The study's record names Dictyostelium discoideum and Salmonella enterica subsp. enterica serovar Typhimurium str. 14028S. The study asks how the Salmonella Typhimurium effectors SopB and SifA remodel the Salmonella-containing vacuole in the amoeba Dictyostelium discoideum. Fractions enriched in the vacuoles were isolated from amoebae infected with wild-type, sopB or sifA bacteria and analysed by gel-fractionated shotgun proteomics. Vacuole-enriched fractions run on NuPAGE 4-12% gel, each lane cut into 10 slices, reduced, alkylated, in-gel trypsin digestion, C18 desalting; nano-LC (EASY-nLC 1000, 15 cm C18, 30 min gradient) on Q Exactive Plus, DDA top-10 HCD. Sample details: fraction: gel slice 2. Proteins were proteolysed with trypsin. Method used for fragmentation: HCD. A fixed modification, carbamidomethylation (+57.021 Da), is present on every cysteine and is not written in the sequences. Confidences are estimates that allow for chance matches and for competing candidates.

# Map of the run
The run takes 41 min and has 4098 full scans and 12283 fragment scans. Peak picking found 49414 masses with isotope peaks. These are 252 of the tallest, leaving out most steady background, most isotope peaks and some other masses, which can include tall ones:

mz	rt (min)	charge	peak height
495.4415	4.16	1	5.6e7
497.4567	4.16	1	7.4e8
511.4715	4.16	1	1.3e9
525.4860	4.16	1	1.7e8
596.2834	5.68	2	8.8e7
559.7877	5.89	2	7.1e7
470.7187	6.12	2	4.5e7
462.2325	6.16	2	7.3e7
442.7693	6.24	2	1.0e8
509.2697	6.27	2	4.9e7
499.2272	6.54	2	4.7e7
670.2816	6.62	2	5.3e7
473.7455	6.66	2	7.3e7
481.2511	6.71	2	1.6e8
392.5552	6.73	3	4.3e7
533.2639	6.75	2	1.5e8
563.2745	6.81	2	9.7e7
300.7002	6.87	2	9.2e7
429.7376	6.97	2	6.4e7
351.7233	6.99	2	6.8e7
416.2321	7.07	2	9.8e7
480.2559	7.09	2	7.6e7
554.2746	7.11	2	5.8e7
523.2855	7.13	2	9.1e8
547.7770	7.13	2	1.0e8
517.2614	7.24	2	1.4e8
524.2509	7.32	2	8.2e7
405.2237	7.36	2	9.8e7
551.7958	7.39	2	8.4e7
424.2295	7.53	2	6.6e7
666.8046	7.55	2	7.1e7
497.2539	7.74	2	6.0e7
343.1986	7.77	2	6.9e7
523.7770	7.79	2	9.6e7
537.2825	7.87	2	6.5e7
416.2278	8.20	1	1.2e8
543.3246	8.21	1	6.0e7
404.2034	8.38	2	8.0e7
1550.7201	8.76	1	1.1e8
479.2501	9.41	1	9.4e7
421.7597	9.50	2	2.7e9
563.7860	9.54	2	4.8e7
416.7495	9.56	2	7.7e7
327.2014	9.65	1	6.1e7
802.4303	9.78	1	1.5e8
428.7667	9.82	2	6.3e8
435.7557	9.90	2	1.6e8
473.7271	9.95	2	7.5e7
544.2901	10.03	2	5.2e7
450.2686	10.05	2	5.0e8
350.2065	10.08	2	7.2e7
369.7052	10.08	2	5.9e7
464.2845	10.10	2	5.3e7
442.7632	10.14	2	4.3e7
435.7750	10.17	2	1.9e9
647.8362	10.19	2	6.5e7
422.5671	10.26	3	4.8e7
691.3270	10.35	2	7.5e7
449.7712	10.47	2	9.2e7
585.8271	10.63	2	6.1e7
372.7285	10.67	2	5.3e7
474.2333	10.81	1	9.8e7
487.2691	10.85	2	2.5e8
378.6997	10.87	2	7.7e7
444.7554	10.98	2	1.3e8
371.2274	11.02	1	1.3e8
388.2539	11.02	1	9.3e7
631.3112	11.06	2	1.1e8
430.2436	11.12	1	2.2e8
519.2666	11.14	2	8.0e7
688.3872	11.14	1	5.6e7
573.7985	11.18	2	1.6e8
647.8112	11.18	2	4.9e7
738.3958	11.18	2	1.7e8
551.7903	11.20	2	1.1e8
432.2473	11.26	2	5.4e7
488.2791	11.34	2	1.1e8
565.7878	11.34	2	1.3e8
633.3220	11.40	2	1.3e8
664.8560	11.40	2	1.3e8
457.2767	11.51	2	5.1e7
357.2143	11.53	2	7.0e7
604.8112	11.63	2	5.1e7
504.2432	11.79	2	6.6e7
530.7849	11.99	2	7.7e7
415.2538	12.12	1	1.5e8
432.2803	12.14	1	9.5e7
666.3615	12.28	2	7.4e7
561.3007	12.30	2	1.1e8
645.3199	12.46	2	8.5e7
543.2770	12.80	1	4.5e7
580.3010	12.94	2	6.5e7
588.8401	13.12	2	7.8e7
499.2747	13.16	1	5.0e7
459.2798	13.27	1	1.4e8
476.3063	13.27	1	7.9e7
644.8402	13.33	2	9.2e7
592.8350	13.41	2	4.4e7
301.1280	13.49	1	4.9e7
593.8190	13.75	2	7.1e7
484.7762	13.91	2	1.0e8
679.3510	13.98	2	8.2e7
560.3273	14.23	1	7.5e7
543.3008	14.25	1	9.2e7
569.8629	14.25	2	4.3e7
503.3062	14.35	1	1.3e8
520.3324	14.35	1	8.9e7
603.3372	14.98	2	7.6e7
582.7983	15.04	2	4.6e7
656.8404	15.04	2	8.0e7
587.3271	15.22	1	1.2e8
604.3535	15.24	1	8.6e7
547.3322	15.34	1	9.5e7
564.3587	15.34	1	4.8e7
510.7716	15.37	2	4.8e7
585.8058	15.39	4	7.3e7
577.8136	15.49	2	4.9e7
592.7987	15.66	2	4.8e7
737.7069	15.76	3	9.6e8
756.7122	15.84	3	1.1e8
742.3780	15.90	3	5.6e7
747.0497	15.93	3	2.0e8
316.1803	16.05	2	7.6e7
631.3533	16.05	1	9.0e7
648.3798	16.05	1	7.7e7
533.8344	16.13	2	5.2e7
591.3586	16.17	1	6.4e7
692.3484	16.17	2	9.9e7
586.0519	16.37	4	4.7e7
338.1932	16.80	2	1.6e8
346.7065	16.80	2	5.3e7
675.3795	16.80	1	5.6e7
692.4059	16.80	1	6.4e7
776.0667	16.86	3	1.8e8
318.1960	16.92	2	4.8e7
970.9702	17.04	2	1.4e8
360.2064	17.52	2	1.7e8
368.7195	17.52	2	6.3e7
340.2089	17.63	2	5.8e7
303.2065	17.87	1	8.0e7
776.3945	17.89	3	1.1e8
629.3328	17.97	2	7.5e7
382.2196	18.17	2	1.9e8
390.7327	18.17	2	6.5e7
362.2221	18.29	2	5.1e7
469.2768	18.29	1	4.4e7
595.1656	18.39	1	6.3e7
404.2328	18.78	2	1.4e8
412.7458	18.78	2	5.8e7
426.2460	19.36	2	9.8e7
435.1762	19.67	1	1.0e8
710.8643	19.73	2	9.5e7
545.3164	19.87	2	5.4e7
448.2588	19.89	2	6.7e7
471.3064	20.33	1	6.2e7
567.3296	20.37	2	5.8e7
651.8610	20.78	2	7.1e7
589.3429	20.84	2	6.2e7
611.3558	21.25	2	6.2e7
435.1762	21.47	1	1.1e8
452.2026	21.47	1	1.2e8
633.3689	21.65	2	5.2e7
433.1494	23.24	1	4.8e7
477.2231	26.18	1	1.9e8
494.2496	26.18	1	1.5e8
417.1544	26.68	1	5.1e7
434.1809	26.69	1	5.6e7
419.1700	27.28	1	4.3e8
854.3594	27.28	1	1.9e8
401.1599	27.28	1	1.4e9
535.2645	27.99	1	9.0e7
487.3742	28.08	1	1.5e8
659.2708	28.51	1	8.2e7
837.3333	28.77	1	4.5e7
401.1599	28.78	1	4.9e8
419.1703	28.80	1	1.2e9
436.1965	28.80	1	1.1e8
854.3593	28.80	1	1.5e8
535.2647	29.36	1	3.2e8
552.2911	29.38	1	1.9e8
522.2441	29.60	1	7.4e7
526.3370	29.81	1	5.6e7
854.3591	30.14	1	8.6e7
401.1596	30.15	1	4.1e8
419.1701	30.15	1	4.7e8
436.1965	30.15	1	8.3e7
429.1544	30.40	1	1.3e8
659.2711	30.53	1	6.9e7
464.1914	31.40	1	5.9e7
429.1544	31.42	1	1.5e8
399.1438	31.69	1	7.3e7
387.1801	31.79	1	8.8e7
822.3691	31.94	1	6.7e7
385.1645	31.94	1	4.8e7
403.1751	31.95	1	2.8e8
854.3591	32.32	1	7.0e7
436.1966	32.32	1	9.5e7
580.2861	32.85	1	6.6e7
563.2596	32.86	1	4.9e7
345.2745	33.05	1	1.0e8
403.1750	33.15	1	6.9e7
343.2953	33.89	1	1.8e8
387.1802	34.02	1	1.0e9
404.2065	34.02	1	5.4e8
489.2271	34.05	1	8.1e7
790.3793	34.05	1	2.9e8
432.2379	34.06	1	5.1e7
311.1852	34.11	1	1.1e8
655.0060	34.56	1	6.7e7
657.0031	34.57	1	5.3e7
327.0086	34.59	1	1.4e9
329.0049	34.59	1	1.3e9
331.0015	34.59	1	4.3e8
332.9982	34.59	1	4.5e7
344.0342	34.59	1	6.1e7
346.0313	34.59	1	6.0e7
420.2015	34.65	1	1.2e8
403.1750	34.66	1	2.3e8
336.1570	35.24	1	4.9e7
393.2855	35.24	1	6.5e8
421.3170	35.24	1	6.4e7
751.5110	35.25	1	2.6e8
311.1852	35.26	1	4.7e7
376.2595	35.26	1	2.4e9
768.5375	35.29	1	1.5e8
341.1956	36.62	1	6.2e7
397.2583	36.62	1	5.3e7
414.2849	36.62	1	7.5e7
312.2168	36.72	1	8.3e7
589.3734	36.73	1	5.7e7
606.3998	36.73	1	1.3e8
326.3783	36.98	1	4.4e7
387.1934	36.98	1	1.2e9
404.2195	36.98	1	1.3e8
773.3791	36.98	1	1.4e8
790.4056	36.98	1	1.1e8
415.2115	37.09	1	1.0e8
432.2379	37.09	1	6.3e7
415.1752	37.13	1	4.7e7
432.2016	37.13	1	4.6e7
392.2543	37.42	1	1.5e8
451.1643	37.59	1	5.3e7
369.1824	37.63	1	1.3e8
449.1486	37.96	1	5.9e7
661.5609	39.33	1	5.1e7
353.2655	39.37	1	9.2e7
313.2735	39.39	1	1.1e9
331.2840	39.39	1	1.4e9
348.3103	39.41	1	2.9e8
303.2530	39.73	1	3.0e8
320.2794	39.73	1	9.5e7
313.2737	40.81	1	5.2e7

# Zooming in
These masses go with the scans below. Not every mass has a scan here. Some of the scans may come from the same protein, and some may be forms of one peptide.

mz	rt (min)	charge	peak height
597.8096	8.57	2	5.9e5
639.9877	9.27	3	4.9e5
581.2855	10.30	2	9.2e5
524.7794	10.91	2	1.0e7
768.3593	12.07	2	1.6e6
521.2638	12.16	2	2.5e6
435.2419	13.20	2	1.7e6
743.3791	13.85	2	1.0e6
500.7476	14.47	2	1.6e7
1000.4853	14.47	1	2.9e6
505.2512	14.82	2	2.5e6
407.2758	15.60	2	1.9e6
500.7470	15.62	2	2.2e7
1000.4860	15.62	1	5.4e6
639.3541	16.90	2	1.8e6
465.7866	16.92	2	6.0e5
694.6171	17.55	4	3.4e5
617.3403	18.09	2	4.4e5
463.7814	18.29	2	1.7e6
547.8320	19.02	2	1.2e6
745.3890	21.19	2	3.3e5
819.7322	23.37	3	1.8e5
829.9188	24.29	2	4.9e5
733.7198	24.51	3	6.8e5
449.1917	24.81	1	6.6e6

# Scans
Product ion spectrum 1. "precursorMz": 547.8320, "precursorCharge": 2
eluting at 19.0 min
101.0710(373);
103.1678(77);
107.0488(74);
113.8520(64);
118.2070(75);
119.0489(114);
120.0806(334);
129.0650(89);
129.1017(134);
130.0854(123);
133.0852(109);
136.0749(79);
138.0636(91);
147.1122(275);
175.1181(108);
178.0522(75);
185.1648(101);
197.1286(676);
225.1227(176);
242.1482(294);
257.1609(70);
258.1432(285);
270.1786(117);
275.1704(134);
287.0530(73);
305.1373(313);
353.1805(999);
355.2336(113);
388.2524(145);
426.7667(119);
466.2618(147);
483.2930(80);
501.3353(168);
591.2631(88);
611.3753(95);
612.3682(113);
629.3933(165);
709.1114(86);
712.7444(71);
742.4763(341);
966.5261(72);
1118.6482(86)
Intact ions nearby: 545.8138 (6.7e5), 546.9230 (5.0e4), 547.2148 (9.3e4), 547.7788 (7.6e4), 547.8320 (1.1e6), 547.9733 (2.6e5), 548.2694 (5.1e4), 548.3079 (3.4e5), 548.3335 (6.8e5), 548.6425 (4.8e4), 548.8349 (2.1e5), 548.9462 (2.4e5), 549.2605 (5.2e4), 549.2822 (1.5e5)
Possible sequences:
1. (-17.03)-QIQLQLLQK (firm, 99%)
Protein: Uncharacterized protein (DDB_G0293128, Q54C68)
Fragment matches:
147.1122	y1+
275.1704	y2+
388.2524	y3+
501.3353	y4+
629.3933	y5+
742.4763	y6+
225.1227	b2+
353.1805	b3+
466.2618	b4+
129.1017	y1-H2O+
130.0854	y1-NH3+
257.1609	y2-H2O+
258.1432	y2-NH3+
612.3682	y5-NH3+
197.1286	a2+
242.1482	int IQ
355.2336	int IQL
101.0710	imm(Q)

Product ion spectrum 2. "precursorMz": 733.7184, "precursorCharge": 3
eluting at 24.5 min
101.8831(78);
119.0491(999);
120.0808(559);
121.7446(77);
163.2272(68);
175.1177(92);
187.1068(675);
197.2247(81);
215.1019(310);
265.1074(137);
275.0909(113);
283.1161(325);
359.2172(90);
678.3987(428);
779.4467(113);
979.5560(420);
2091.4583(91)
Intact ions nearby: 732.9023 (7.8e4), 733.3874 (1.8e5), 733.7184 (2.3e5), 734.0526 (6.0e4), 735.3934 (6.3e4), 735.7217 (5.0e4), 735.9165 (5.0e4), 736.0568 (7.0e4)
Possible sequences:
1. DVFTSDIDNLVSLTPIGHVR as its M+1 isotope (good, 85%)
2. DVFTSDIDN(+0.98)LVSLTPIGHVR (speculative, 5%)
Protein: Uncharacterized protein (DDB_G0293128, Q54C68)
Fragment matches (first sequence):
175.1177	y1+
678.3987	y6+
779.4467	y7+
979.5560	y9+
215.1019	b2+
187.1068	a2+
120.0808	imm(F)

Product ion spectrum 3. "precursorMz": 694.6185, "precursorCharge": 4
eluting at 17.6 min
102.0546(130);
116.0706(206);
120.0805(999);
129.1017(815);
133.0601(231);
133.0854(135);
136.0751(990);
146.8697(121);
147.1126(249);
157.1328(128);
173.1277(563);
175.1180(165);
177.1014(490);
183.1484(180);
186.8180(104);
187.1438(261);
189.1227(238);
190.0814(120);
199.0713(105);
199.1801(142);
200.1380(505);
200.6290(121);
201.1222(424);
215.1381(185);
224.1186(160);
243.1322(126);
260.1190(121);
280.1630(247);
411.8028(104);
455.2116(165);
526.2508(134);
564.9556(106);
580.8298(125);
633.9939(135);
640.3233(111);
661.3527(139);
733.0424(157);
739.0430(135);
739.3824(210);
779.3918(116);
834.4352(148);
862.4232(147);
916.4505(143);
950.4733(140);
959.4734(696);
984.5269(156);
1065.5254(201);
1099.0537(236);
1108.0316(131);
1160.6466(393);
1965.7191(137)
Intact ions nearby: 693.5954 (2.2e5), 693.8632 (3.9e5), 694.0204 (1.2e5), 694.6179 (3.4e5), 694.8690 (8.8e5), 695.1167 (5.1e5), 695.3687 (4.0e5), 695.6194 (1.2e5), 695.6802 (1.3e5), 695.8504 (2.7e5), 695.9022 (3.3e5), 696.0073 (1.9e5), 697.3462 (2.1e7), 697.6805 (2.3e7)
Possible sequences: no confident match

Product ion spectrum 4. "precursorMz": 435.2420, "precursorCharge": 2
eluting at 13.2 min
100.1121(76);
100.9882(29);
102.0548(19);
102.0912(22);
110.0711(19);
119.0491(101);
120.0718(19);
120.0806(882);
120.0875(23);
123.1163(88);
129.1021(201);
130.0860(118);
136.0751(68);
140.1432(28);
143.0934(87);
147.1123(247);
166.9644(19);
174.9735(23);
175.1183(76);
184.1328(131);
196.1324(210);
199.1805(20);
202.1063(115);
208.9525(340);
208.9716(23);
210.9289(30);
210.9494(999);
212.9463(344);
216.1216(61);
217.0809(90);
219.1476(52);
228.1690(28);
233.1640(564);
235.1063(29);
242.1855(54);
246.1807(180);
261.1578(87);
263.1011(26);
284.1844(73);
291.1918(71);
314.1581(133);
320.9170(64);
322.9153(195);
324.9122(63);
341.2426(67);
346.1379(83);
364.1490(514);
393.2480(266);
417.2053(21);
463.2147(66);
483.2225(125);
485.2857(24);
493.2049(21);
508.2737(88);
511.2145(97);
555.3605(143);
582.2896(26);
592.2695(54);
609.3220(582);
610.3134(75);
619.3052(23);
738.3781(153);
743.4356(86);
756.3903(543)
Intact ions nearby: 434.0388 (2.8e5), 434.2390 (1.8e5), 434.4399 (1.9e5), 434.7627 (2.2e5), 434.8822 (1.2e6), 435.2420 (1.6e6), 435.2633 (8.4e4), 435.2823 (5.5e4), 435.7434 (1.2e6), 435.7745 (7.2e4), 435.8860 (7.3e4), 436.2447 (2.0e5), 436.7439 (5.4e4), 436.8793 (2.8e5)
Possible sequences:
1. IFTDFVK (firm, 99%)
Protein: Uncharacterized protein (DDB_G0293128, Q54C68)
Fragment matches:
147.1123	y1+
246.1807	y2+
393.2480	y3+
508.2737	y4+
609.3220	y5+
756.3903	y6+
261.1578	b2+
129.1021	y1-H2O+
130.0860	y1-NH3+
228.1690	y2-H2O+
738.3781	y6-H2O+
233.1640	a2+
217.0809	int TD
235.1063	int DF-CO
263.1011	int DF
346.1379	int FTD-H2O
364.1490	int FTD
463.2147	int TDFV
511.2145	int FTDF
120.0806	imm(F)

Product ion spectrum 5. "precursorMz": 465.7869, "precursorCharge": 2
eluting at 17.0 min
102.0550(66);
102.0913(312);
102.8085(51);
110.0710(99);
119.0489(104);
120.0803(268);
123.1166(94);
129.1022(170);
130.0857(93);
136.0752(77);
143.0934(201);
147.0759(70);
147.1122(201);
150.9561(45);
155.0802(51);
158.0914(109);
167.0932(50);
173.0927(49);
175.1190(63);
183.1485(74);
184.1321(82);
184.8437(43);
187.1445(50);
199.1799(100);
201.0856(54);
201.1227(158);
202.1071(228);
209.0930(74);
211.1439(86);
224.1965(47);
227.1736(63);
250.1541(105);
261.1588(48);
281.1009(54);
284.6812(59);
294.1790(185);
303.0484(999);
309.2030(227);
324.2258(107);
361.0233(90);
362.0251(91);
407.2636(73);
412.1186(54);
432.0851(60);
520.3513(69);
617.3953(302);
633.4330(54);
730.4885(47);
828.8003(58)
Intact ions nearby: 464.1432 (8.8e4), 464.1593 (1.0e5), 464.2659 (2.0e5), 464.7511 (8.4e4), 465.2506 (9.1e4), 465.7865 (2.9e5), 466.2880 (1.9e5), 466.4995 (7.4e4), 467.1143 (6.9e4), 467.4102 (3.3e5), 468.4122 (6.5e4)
Possible sequences:
1. EALPLLFK (firm, 99%)
Protein: Hybrid signal transduction histidine kinase L (dhkL, Q54RP6)
Fragment matches:
147.1122	y1+
294.1790	y2+
407.2636	y3+
520.3513	y4+
617.3953	y5+
309.2030	y5++
730.4885	y6+
201.0856	b2+
129.1022	y1-H2O+
130.0857	y1-NH3+
102.0550	a1+
173.0927	a2+
324.2258	int LPL
120.0803	imm(F)

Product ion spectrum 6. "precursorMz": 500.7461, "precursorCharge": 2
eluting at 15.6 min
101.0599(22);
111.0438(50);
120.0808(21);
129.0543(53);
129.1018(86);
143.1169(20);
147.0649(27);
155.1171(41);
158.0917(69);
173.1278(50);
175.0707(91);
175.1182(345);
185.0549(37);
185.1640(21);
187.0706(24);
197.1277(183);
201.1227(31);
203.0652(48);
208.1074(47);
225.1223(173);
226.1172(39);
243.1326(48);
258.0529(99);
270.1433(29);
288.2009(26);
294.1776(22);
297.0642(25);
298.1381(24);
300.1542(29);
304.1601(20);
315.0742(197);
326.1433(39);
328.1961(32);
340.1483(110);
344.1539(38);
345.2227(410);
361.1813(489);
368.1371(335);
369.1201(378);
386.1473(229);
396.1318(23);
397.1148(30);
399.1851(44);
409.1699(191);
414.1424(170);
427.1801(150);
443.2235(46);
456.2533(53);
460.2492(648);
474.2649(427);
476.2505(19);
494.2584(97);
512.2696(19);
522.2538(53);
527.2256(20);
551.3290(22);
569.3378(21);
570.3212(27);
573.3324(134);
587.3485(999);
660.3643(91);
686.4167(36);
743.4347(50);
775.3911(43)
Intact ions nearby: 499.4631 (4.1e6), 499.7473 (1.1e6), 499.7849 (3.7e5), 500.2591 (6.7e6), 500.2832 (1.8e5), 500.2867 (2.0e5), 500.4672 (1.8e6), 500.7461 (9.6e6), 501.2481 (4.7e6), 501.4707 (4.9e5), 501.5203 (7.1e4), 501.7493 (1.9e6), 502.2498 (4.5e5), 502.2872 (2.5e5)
Possible sequences:
1. M(+15.99)HEIIGER (good, 95%)
Protein: LexA family transcriptional regulator (AIE18_14345, A0A5Y3LLC3, Salmonella enterica)
Fragment matches:
175.1182	y1+
304.1601	y2+
361.1813	y3+
474.2649	y4+
587.3485	y5+
294.1776	y5++
414.1424	b3+
527.2256	b4+
158.0917	y1-NH3+
344.1539	y3-NH3+
456.2533	y4-H2O+
569.3378	y5-H2O+
570.3212	y5-NH3+
396.1318	b3-H2O+
386.1473	a3+
300.1542	int IGE

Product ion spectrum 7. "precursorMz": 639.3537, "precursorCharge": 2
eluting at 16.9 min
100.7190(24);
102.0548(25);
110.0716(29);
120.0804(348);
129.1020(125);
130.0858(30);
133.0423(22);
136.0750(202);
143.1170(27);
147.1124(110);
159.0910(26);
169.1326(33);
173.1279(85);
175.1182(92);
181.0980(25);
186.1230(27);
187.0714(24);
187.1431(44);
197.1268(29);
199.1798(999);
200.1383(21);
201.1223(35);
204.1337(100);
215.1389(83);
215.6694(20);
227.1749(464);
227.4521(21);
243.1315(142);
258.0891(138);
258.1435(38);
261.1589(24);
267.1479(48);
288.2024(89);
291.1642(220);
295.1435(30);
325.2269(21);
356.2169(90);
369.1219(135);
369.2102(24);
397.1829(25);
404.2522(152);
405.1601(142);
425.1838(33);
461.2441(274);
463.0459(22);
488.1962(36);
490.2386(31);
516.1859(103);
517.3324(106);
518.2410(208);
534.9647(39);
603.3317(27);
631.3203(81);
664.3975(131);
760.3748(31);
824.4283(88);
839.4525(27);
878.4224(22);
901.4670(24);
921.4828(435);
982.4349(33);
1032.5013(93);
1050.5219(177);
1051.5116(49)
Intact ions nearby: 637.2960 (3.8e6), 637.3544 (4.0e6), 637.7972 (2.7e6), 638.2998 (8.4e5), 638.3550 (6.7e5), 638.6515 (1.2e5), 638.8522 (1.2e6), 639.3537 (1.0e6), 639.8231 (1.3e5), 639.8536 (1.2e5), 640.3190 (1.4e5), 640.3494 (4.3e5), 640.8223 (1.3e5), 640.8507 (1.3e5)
Possible sequences:
1. IIEPCFLISGK as its M+1 isotope (firm, 99%)
Protein: Uncharacterized protein (DDB_G0293128, Q54C68)
Fragment matches:
147.1124	y1+
204.1337	y2+
291.1642	y3+
404.2522	y4+
517.3324	y5+
664.3975	y6+
824.4283	y7+
921.4828	y8+
461.2441	y8++
1050.5219	y9+
227.1749	b2+
356.2169	b3+
760.3748	b6+
129.1020	y1-H2O+
130.0858	y1-NH3+
186.1230	y2-H2O+
1032.5013	y9-H2O+
199.1798	a2+
173.1279	int IS-CO
201.1223	int IS
215.1389	int IE-CO
243.1315	int IE
258.0891	int PC
258.1435	int ISG
261.1589	int FL
405.1601	int PCF
518.2410	int PCFL
631.3203	int PCFLI
102.0548	imm(E)
120.0804	imm(F)
133.0423	imm(C(cam))

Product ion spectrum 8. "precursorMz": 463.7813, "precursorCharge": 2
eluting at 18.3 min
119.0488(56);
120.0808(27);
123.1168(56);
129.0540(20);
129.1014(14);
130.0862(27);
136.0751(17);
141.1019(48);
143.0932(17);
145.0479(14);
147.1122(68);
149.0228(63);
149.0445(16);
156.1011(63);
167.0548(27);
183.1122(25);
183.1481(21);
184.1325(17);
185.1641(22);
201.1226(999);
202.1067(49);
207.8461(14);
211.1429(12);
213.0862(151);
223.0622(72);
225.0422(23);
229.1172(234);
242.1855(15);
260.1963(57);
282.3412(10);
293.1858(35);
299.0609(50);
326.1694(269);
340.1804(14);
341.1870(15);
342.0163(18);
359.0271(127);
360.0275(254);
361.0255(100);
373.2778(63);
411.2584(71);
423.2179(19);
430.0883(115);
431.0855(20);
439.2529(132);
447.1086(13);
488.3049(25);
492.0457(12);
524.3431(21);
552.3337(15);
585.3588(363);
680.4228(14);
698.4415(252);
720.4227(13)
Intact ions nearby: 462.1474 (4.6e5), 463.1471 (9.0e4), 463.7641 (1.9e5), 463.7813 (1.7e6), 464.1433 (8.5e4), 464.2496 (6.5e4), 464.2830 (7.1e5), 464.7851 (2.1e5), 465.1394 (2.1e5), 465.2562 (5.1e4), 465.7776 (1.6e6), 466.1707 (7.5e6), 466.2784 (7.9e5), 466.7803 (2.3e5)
Possible sequences:
1. DILPDILK (firm, 99%)
Protein: Uncharacterized protein (DDB_G0293128, Q54C68)
Fragment matches:
147.1122	y1+
260.1963	y2+
373.2778	y3+
488.3049	y4+
585.3588	y5+
293.1858	y5++
698.4415	y6+
229.1172	b2+
439.2529	b4+
129.1014	y1-H2O+
130.0862	y1-NH3+
242.1855	y2-H2O+
201.1226	a2+
411.2584	a4+
183.1481	int LP-CO
211.1429	int LP
213.0862	int PD
326.1694	int LPD

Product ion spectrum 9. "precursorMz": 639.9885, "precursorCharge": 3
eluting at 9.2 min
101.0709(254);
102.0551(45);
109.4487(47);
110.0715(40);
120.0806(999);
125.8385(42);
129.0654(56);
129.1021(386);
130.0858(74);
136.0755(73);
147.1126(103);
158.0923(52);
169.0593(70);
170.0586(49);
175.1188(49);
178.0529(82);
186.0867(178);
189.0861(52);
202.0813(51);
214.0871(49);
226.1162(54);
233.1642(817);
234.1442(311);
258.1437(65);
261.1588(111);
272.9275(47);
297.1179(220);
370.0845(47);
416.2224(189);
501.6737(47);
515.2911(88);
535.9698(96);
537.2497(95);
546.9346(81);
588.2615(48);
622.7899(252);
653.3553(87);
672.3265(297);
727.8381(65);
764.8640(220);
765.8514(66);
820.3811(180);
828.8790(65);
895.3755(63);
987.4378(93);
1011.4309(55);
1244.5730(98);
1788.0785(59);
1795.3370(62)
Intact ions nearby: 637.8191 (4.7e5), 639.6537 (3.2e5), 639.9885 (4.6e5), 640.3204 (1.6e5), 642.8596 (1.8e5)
Possible sequences:
1. FIQGQVGSIANHQTSDSK as its M+1 isotope (good, 90%)
Protein: Uncharacterized protein (DDB_G0293128, Q54C68)
Fragment matches:
147.1126	y1+
234.1442	y2+
537.2497	y5+
987.4378	y9+
1244.5730	y12+
622.7899	y12++
672.3265	y13++
764.8640	y15++
828.8790	y16++
261.1588	b2+
129.1021	y1-H2O+
130.0858	y1-NH3+
727.8381	y14-NH3++
820.3811	y16-NH3++
233.1642	a2+
158.0923	int QG-CO
186.0867	int QG
189.0861	int TS
258.1437	int GSI
101.0709	imm(Q)
110.0715	imm(H)
120.0806	imm(F)

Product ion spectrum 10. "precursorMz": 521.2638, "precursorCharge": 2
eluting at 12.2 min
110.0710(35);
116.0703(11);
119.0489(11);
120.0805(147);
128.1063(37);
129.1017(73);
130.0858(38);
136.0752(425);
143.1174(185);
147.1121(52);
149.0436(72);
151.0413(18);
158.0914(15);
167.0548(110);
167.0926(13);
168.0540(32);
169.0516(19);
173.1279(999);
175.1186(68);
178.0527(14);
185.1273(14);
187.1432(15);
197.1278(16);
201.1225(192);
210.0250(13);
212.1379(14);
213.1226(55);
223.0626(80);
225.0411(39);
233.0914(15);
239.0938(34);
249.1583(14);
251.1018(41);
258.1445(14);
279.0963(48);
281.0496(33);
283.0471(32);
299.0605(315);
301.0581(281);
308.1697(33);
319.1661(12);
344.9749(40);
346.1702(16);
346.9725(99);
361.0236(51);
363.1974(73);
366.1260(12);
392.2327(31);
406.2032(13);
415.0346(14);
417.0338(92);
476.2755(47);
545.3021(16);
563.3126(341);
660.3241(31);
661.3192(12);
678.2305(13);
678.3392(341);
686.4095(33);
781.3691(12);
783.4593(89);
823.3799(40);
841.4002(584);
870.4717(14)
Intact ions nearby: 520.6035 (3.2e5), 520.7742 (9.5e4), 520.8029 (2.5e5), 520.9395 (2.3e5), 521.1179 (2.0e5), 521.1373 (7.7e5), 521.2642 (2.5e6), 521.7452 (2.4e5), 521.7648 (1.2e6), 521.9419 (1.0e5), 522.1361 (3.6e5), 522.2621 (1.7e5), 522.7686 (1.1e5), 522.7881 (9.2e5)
Possible sequences:
1. SLYDSLTSR (firm, 99%)
Protein: Uncharacterized protein (DDB_G0293128, Q54C68)
Fragment matches:
175.1186	y1+
363.1974	y3+
563.3126	y5+
678.3392	y6+
841.4002	y7+
201.1225	b2+
158.0914	y1-NH3+
545.3021	y5-H2O+
660.3241	y6-H2O+
661.3192	b6-H2O+
173.1279	a2+
251.1018	int YD-CO
279.0963	int YD
366.1260	int YDS
136.0752	imm(Y)

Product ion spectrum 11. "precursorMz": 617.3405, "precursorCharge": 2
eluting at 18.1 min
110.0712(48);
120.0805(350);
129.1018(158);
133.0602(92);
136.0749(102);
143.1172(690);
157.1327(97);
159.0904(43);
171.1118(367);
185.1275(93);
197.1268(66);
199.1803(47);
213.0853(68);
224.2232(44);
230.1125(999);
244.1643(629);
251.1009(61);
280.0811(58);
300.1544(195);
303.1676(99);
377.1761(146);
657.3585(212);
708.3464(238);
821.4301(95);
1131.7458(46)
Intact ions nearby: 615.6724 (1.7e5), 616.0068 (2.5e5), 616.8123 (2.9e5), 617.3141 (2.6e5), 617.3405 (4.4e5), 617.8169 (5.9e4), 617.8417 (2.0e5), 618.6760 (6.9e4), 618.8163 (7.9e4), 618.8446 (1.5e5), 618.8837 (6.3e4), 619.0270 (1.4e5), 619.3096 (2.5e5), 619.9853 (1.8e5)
Possible sequences:
1. GLELLSYVDPK (good, 90%)
Protein: Hybrid signal transduction histidine kinase L (dhkL, Q54RP6)
Fragment matches:
244.1643	y2+
708.3464	y6+
821.4301	y7+
171.1118	b2+
300.1544	b3+
129.1018	y1-H2O+
143.1172	a2+
213.0853	int DP
251.1009	int SY
136.0749	imm(Y)

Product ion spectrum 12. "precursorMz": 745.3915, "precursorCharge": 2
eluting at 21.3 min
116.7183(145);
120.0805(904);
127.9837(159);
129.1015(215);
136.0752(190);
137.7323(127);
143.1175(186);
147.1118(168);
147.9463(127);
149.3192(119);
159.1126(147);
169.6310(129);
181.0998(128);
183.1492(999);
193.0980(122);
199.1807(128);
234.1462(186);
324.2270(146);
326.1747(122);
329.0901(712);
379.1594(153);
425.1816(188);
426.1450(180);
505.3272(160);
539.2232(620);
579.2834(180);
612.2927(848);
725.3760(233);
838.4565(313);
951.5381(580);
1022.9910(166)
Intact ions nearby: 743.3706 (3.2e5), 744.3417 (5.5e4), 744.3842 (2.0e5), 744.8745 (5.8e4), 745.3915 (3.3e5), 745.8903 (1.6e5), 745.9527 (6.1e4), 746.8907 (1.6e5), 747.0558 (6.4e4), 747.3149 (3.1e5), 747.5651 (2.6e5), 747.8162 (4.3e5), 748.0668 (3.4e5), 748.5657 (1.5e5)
Possible sequences:
1. (-17.03)-QGCPILLISQYSK (firm, 99%)
Protein: THH1/TOM1/TOM3 domain-containing protein (DDB_G0292988, Q54CF9)
Fragment matches:
147.1118	y1+
234.1462	y2+
612.2927	y5+
725.3760	y6+
838.4565	y7+
951.5381	y8+
329.0901	b3+
426.1450	b4+
539.2232	b5+
129.1015	y1-H2O+
324.2270	int PIL
379.1594	int SQY
136.0752	imm(Y)

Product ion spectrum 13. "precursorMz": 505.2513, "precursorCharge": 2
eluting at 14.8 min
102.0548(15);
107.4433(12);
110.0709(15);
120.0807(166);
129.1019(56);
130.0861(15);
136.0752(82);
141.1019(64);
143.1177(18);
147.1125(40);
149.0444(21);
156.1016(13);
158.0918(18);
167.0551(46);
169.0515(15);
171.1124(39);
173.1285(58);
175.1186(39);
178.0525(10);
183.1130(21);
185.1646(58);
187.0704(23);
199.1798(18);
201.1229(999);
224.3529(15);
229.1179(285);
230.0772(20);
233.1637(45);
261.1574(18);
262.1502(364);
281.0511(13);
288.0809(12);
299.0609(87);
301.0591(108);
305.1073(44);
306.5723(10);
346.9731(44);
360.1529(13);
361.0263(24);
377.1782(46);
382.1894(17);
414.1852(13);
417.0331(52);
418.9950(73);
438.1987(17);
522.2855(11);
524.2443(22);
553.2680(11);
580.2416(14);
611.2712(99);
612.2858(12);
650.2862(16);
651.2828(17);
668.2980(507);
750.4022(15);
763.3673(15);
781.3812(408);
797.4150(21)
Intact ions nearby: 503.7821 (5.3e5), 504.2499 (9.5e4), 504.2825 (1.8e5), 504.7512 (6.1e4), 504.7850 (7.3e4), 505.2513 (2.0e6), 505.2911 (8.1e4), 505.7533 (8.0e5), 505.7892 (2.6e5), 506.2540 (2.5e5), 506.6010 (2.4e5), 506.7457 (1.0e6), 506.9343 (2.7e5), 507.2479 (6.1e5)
Possible sequences:
1. DILGSFDSR (firm, 99%)
Protein: Uncharacterized protein (DDB_G0293128, Q54C68)
Fragment matches:
175.1186	y1+
262.1502	y2+
377.1782	y3+
524.2443	y4+
611.2712	y5+
668.2980	y6+
781.3812	y7+
229.1179	b2+
158.0918	y1-NH3+
360.1529	y3-NH3+
650.2862	y6-H2O+
763.3673	y7-H2O+
382.1894	y7-H2O++
201.1229	a2+
143.1177	int LG-CO
171.1124	int LG
120.0807	imm(F)

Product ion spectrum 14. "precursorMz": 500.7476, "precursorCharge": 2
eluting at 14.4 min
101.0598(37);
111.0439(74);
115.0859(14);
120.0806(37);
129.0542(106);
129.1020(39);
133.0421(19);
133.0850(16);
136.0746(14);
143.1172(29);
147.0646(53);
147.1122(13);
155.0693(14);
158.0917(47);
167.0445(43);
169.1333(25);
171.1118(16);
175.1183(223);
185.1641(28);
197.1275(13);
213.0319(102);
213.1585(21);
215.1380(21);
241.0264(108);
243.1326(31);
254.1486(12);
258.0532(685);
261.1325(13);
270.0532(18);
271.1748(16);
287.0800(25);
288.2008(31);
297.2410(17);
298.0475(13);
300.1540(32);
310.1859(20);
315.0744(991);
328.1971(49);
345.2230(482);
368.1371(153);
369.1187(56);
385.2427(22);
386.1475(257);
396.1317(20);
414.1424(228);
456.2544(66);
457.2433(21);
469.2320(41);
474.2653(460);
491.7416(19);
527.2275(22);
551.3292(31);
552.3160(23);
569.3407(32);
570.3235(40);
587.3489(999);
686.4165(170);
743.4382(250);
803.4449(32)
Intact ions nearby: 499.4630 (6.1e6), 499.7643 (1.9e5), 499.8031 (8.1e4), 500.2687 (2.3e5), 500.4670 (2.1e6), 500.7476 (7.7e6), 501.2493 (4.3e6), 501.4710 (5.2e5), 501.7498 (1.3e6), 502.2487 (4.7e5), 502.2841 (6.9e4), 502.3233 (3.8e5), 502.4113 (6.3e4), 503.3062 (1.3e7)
Same precursor as scan 6. Shared peaks include scan 6's b3+, b4+, y1+, y4+ and y5+.
Possible sequences:
1. M(+15.99)HEIIGER (good, 85%)
2. other (speculative, 15%)
Protein: LexA family transcriptional regulator (AIE18_14345, A0A5Y3LLC3, Salmonella enterica)
Fragment matches:
175.1183	y1+
474.2653	y4+
587.3489	y5+
414.1424	b3+
527.2275	b4+
158.0917	y1-NH3+
456.2544	y4-H2O+
457.2433	y4-NH3+
569.3407	y5-H2O+
570.3235	y5-NH3+
396.1317	b3-H2O+
386.1475	a3+
491.7416	precursor-H2O++
300.1540	int IGE

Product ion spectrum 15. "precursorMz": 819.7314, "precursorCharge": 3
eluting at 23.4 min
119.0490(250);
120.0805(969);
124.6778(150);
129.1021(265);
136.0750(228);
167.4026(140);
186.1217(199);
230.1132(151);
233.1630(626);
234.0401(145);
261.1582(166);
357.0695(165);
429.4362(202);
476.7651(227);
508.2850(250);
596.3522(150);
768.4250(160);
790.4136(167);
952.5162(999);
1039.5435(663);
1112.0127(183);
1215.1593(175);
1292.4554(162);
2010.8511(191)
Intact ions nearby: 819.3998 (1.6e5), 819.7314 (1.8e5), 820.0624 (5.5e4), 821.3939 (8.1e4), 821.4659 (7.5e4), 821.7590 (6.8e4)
Possible sequences:
1. FIEEYSTQFDGVSPSFLSFVR as its M+2 isotope (good, 85%)
2. other (speculative, 15%)
Protein: Uncharacterized protein (DDB_G0293128, Q54C68)
Fragment matches:
508.2850	y4+
768.4250	y6+
952.5162	y8+
476.7651	y8++
1039.5435	y9+
261.1582	b2+
233.1630	a2+
230.1132	int TQ
120.0805	imm(F)
136.0750	imm(Y)

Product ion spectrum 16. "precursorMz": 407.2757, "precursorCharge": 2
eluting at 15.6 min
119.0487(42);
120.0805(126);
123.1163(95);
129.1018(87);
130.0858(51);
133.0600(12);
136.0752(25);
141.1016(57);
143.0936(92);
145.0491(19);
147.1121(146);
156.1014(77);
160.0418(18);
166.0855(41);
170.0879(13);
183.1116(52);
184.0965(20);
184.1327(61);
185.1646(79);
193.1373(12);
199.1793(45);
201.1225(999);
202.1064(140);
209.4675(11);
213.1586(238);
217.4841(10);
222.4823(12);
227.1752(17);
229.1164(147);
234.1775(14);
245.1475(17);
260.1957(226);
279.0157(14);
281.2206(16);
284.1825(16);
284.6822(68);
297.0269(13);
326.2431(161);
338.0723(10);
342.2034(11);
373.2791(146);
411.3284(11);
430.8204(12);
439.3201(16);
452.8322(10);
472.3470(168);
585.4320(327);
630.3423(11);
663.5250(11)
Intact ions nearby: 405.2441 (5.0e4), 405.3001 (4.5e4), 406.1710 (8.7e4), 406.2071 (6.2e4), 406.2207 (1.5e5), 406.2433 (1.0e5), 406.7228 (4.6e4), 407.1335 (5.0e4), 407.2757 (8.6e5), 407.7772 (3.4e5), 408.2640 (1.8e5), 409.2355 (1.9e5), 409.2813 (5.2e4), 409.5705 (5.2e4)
Possible sequences:
1. DIIVILK (fair, 70%)
2. other (speculative, 30%)
Protein: Uncharacterized protein (DDB_G0293128, Q54C68), if the peptide is right
Fragment matches:
147.1121	y1+
260.1957	y2+
373.2791	y3+
472.3470	y4+
585.4320	y5+
229.1164	b2+
342.2034	b3+
129.1018	y1-H2O+
130.0858	y1-NH3+
201.1225	a2+
185.1646	int IV-CO
199.1793	int II-CO
213.1586	int IV
227.1752	int II
326.2431	int IIV

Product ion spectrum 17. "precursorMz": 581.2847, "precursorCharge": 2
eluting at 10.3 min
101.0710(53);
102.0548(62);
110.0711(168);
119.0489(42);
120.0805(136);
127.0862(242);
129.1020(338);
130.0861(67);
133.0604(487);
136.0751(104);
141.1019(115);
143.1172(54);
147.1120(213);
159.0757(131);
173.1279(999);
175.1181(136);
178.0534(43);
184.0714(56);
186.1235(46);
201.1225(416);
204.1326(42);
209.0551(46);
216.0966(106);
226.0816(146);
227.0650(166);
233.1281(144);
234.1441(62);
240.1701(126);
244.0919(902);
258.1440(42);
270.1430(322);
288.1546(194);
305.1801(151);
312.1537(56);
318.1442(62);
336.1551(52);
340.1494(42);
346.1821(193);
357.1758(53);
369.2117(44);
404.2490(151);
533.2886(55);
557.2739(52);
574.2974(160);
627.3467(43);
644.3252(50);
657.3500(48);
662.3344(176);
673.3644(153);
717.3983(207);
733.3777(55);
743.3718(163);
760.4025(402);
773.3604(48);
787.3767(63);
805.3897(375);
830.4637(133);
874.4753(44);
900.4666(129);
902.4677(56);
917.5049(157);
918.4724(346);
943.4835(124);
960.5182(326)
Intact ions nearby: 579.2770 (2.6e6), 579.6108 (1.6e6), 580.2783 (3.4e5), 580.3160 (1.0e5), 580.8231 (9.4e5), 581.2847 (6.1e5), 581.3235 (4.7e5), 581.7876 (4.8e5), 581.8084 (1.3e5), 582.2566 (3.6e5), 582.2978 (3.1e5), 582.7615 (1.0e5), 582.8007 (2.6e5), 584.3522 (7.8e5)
Possible sequences:
1. ENLRMEQNK (tentative, 40%)
2. other (tentative, 60%)
Protein: Reverse transcriptase domain-containing protein (DDB_G0291878, Q54E15), if the peptide is right
Fragment matches:
147.1120	y1+
805.3897	y6+
918.4724	y7+
244.0919	b2+
357.1758	b3+
644.3252	b5+
773.3604	b6+
129.1020	y1-H2O+
130.0861	y1-NH3+
787.3767	y6-H2O+
900.4666	y7-H2O+
226.0816	b2-H2O+
227.0650	b2-NH3+
340.1494	b3-NH3+
102.0548	a1+
216.0966	a2+
101.0710	imm(Q)

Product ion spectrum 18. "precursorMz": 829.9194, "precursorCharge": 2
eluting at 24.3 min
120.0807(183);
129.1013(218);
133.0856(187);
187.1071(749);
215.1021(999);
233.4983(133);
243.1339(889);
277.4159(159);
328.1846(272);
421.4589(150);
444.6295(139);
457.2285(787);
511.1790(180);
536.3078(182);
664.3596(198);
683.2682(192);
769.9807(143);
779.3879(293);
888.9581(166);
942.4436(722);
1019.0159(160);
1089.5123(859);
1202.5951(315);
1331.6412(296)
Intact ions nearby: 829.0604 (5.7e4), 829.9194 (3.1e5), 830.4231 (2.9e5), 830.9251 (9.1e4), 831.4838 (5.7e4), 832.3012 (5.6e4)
Possible sequences:
1. DVIELFYDQELFK (firm, 99%)
Protein: Uncharacterized protein (DDB_G0293128, Q54C68)
Fragment matches:
536.3078	y4+
664.3596	y5+
779.3879	y6+
942.4436	y7+
1089.5123	y8+
1202.5951	y9+
1331.6412	y10+
215.1021	b2+
328.1846	b3+
457.2285	b4+
129.1013	y1-H2O+
187.1071	a2+
243.1339	int IE
120.0807	imm(F)

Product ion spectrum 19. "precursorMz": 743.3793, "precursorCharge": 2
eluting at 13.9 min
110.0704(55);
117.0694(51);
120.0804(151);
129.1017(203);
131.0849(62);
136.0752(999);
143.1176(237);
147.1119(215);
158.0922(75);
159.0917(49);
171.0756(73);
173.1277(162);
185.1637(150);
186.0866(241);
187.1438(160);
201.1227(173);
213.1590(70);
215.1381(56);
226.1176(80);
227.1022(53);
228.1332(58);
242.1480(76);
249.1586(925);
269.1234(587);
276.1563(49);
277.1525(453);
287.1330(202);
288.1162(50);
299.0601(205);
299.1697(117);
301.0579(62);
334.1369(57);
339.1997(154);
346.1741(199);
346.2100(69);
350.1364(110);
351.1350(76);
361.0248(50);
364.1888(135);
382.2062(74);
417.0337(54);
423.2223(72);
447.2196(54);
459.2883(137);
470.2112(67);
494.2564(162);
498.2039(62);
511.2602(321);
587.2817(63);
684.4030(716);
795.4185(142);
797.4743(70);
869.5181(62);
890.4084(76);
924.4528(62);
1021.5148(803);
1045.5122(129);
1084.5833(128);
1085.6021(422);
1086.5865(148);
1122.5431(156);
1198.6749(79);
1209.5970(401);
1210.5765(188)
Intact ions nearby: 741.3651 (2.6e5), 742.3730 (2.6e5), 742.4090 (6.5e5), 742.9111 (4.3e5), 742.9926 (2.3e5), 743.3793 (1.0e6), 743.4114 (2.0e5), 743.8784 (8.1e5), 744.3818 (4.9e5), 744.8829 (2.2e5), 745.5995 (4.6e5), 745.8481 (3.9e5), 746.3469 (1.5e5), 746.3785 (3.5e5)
Possible sequences:
1. LYSTPESTLAFEK (firm, 99%)
Protein: Uncharacterized protein (DDB_G0293128, Q54C68)
Fragment matches:
147.1119	y1+
276.1563	y2+
423.2223	y3+
494.2564	y4+
795.4185	y7+
924.4528	y8+
1021.5148	y9+
511.2602	y9++
1122.5431	y10+
1209.5970	y11+
277.1525	b2+
364.1888	b3+
1210.5765	b11+
129.1017	y1-H2O+
346.1741	b3-H2O+
447.2196	b4-H2O+
1045.5122	b10-H2O+
249.1586	a2+
187.1438	int TL-CO
215.1381	int TL
227.1022	int PE
120.0804	imm(F)
136.0752	imm(Y)

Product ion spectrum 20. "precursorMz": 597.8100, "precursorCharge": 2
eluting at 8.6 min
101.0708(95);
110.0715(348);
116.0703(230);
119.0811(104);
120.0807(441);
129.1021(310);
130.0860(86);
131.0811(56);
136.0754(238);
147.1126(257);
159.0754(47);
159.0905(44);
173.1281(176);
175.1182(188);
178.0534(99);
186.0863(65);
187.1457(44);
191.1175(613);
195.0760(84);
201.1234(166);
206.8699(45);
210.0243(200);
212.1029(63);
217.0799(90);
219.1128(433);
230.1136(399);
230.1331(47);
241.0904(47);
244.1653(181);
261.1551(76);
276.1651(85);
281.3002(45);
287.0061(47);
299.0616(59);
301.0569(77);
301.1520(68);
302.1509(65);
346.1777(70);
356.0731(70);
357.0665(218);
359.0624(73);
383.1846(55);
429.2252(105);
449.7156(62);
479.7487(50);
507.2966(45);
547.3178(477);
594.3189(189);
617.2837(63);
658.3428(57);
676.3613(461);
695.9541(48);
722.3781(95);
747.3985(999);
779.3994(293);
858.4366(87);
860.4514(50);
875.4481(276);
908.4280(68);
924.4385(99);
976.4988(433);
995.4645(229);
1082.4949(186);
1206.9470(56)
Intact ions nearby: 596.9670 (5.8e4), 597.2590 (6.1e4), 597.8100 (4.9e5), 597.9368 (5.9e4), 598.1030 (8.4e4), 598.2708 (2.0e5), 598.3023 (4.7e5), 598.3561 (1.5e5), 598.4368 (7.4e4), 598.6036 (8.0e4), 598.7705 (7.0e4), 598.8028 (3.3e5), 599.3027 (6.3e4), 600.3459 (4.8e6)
Possible sequences:
1. AFTQAEGTITR (firm, 99%)
Protein: Hybrid signal transduction histidine kinase L (dhkL, Q54RP6)
Fragment matches:
175.1182	y1+
276.1651	y2+
547.3178	y5+
676.3613	y6+
747.3985	y7+
875.4481	y8+
976.4988	y9+
219.1128	b2+
658.3428	y6-H2O+
858.4366	y8-NH3+
429.2252	y8-H2O++
479.7487	y9-H2O++
302.1509	b3-H2O+
191.1175	a2+
131.0811	int GT-CO
159.0754	int GT
212.1029	int TQ-H2O
230.1136	int TQ
301.1520	int TQA
101.0708	imm(Q)
120.0807	imm(F)

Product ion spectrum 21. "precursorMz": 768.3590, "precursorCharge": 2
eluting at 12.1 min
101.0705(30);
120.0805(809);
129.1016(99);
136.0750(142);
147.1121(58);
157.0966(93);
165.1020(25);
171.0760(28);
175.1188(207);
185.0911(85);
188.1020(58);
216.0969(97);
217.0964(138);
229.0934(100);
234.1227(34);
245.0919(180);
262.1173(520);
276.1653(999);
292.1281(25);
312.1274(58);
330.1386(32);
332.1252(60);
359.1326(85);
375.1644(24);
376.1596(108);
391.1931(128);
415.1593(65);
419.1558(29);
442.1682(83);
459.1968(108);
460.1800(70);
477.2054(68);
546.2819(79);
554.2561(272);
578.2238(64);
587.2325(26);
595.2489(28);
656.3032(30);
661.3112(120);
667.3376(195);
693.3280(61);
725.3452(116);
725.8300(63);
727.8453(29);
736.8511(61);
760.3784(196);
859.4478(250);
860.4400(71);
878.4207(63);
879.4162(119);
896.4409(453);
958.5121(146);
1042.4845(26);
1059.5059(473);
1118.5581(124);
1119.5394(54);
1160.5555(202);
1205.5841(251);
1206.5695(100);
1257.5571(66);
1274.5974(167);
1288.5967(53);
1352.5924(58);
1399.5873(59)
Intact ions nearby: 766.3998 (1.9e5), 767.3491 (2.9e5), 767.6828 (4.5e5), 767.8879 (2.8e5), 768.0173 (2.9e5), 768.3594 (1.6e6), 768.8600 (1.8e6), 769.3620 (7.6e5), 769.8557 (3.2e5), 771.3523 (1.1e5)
Possible sequences:
1. FNNTYQTIYDTR (firm, 99%)
Protein: Uncharacterized protein (DDB_G0293128, Q54C68)
Fragment matches:
175.1188	y1+
276.1653	y2+
391.1931	y3+
554.2561	y4+
667.3376	y5+
896.4409	y7+
1059.5059	y8+
1160.5555	y9+
1274.5974	y10+
262.1173	b2+
376.1596	b3+
477.2054	b4+
879.4162	y7-NH3+
1042.4845	y8-NH3+
1257.5571	y10-NH3+
245.0919	b2-NH3+
359.1326	b3-NH3+
459.1968	b4-H2O+
460.1800	b4-NH3+
234.1227	a2+
188.1020	int NT-CO
216.0969	int NT
229.0934	int NN
292.1281	int YQ
312.1274	int NNT-H2O
330.1386	int NNT
101.0705	imm(Q)
120.0805	imm(F)
136.0750	imm(Y)

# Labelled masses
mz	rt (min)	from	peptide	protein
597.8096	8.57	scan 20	AFTQAEGTITR	dhkL
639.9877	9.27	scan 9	FIQGQVGSIANHQTSDSK as its M+1 isotope	Uncharacterized protein (Q54C68)
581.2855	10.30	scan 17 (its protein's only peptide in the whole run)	ENLRMEQNK (only a guess)	Reverse transcriptase domain-containing protein (Q54E15), if the peptide is right (rests on one peptide)
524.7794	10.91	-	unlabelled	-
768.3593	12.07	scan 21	FNNTYQTIYDTR	Uncharacterized protein (Q54C68)
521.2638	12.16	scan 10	SLYDSLTSR	Uncharacterized protein (Q54C68)
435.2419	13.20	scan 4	IFTDFVK	Uncharacterized protein (Q54C68)
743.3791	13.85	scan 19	LYSTPESTLAFEK	Uncharacterized protein (Q54C68)
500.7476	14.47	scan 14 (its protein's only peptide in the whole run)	M(+15.99)HEIIGER	LexA family transcriptional regulator (A0A5Y3LLC3) (rests on one peptide)
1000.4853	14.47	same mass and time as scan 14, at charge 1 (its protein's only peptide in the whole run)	M(+15.99)HEIIGER	LexA family transcriptional regulator (A0A5Y3LLC3) (rests on one peptide)
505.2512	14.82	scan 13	DILGSFDSR	Uncharacterized protein (Q54C68)
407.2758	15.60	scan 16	DIIVILK (uncertain)	Uncharacterized protein (Q54C68), if the peptide is right
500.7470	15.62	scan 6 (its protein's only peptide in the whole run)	M(+15.99)HEIIGER	LexA family transcriptional regulator (A0A5Y3LLC3) (rests on one peptide)
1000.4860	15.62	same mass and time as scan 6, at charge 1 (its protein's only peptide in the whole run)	M(+15.99)HEIIGER	LexA family transcriptional regulator (A0A5Y3LLC3) (rests on one peptide)
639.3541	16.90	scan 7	IIEPCFLISGK as its M+1 isotope	Uncharacterized protein (Q54C68)
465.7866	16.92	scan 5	EALPLLFK	dhkL
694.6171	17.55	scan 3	unlabelled	-
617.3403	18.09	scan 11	GLELLSYVDPK	dhkL
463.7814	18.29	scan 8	DILPDILK	Uncharacterized protein (Q54C68)
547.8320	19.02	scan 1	(-17.03)-QIQLQLLQK	Uncharacterized protein (Q54C68)
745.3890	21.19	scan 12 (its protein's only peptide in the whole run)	(-17.03)-QGCPILLISQYSK	THH1/TOM1/TOM3 domain-containing protein (Q54CF9) (rests on one peptide)
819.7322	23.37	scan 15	FIEEYSTQFDGVSPSFLSFVR as its M+2 isotope	Uncharacterized protein (Q54C68)
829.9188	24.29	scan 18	DVIELFYDQELFK	Uncharacterized protein (Q54C68)
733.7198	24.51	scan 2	DVFTSDIDNLVSLTPIGHVR as its M+1 isotope	Uncharacterized protein (Q54C68)
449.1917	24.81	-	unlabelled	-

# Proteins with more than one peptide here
- Scans 1, 2, 4, 7, 8, 9, 10, 13, 15, 18, 19 and 21: 12 peptides of Uncharacterized protein (DDB_G0293128, Q54C68). These scans cover residues 416-423, 874-885, 1014-1031, 1218-1235, 1298-1324, 1506-1526, 1577-1587, 1832-1844, 2155-2167 and 2174-2182 of its 2225 residues. Scan 16 may belong here too.
- Scans 5, 11 and 20: 3 peptides of Hybrid signal transduction histidine kinase L (dhkL, Q54RP6). These scans cover residues 925-935 and 997-1015 of its 1709 residues.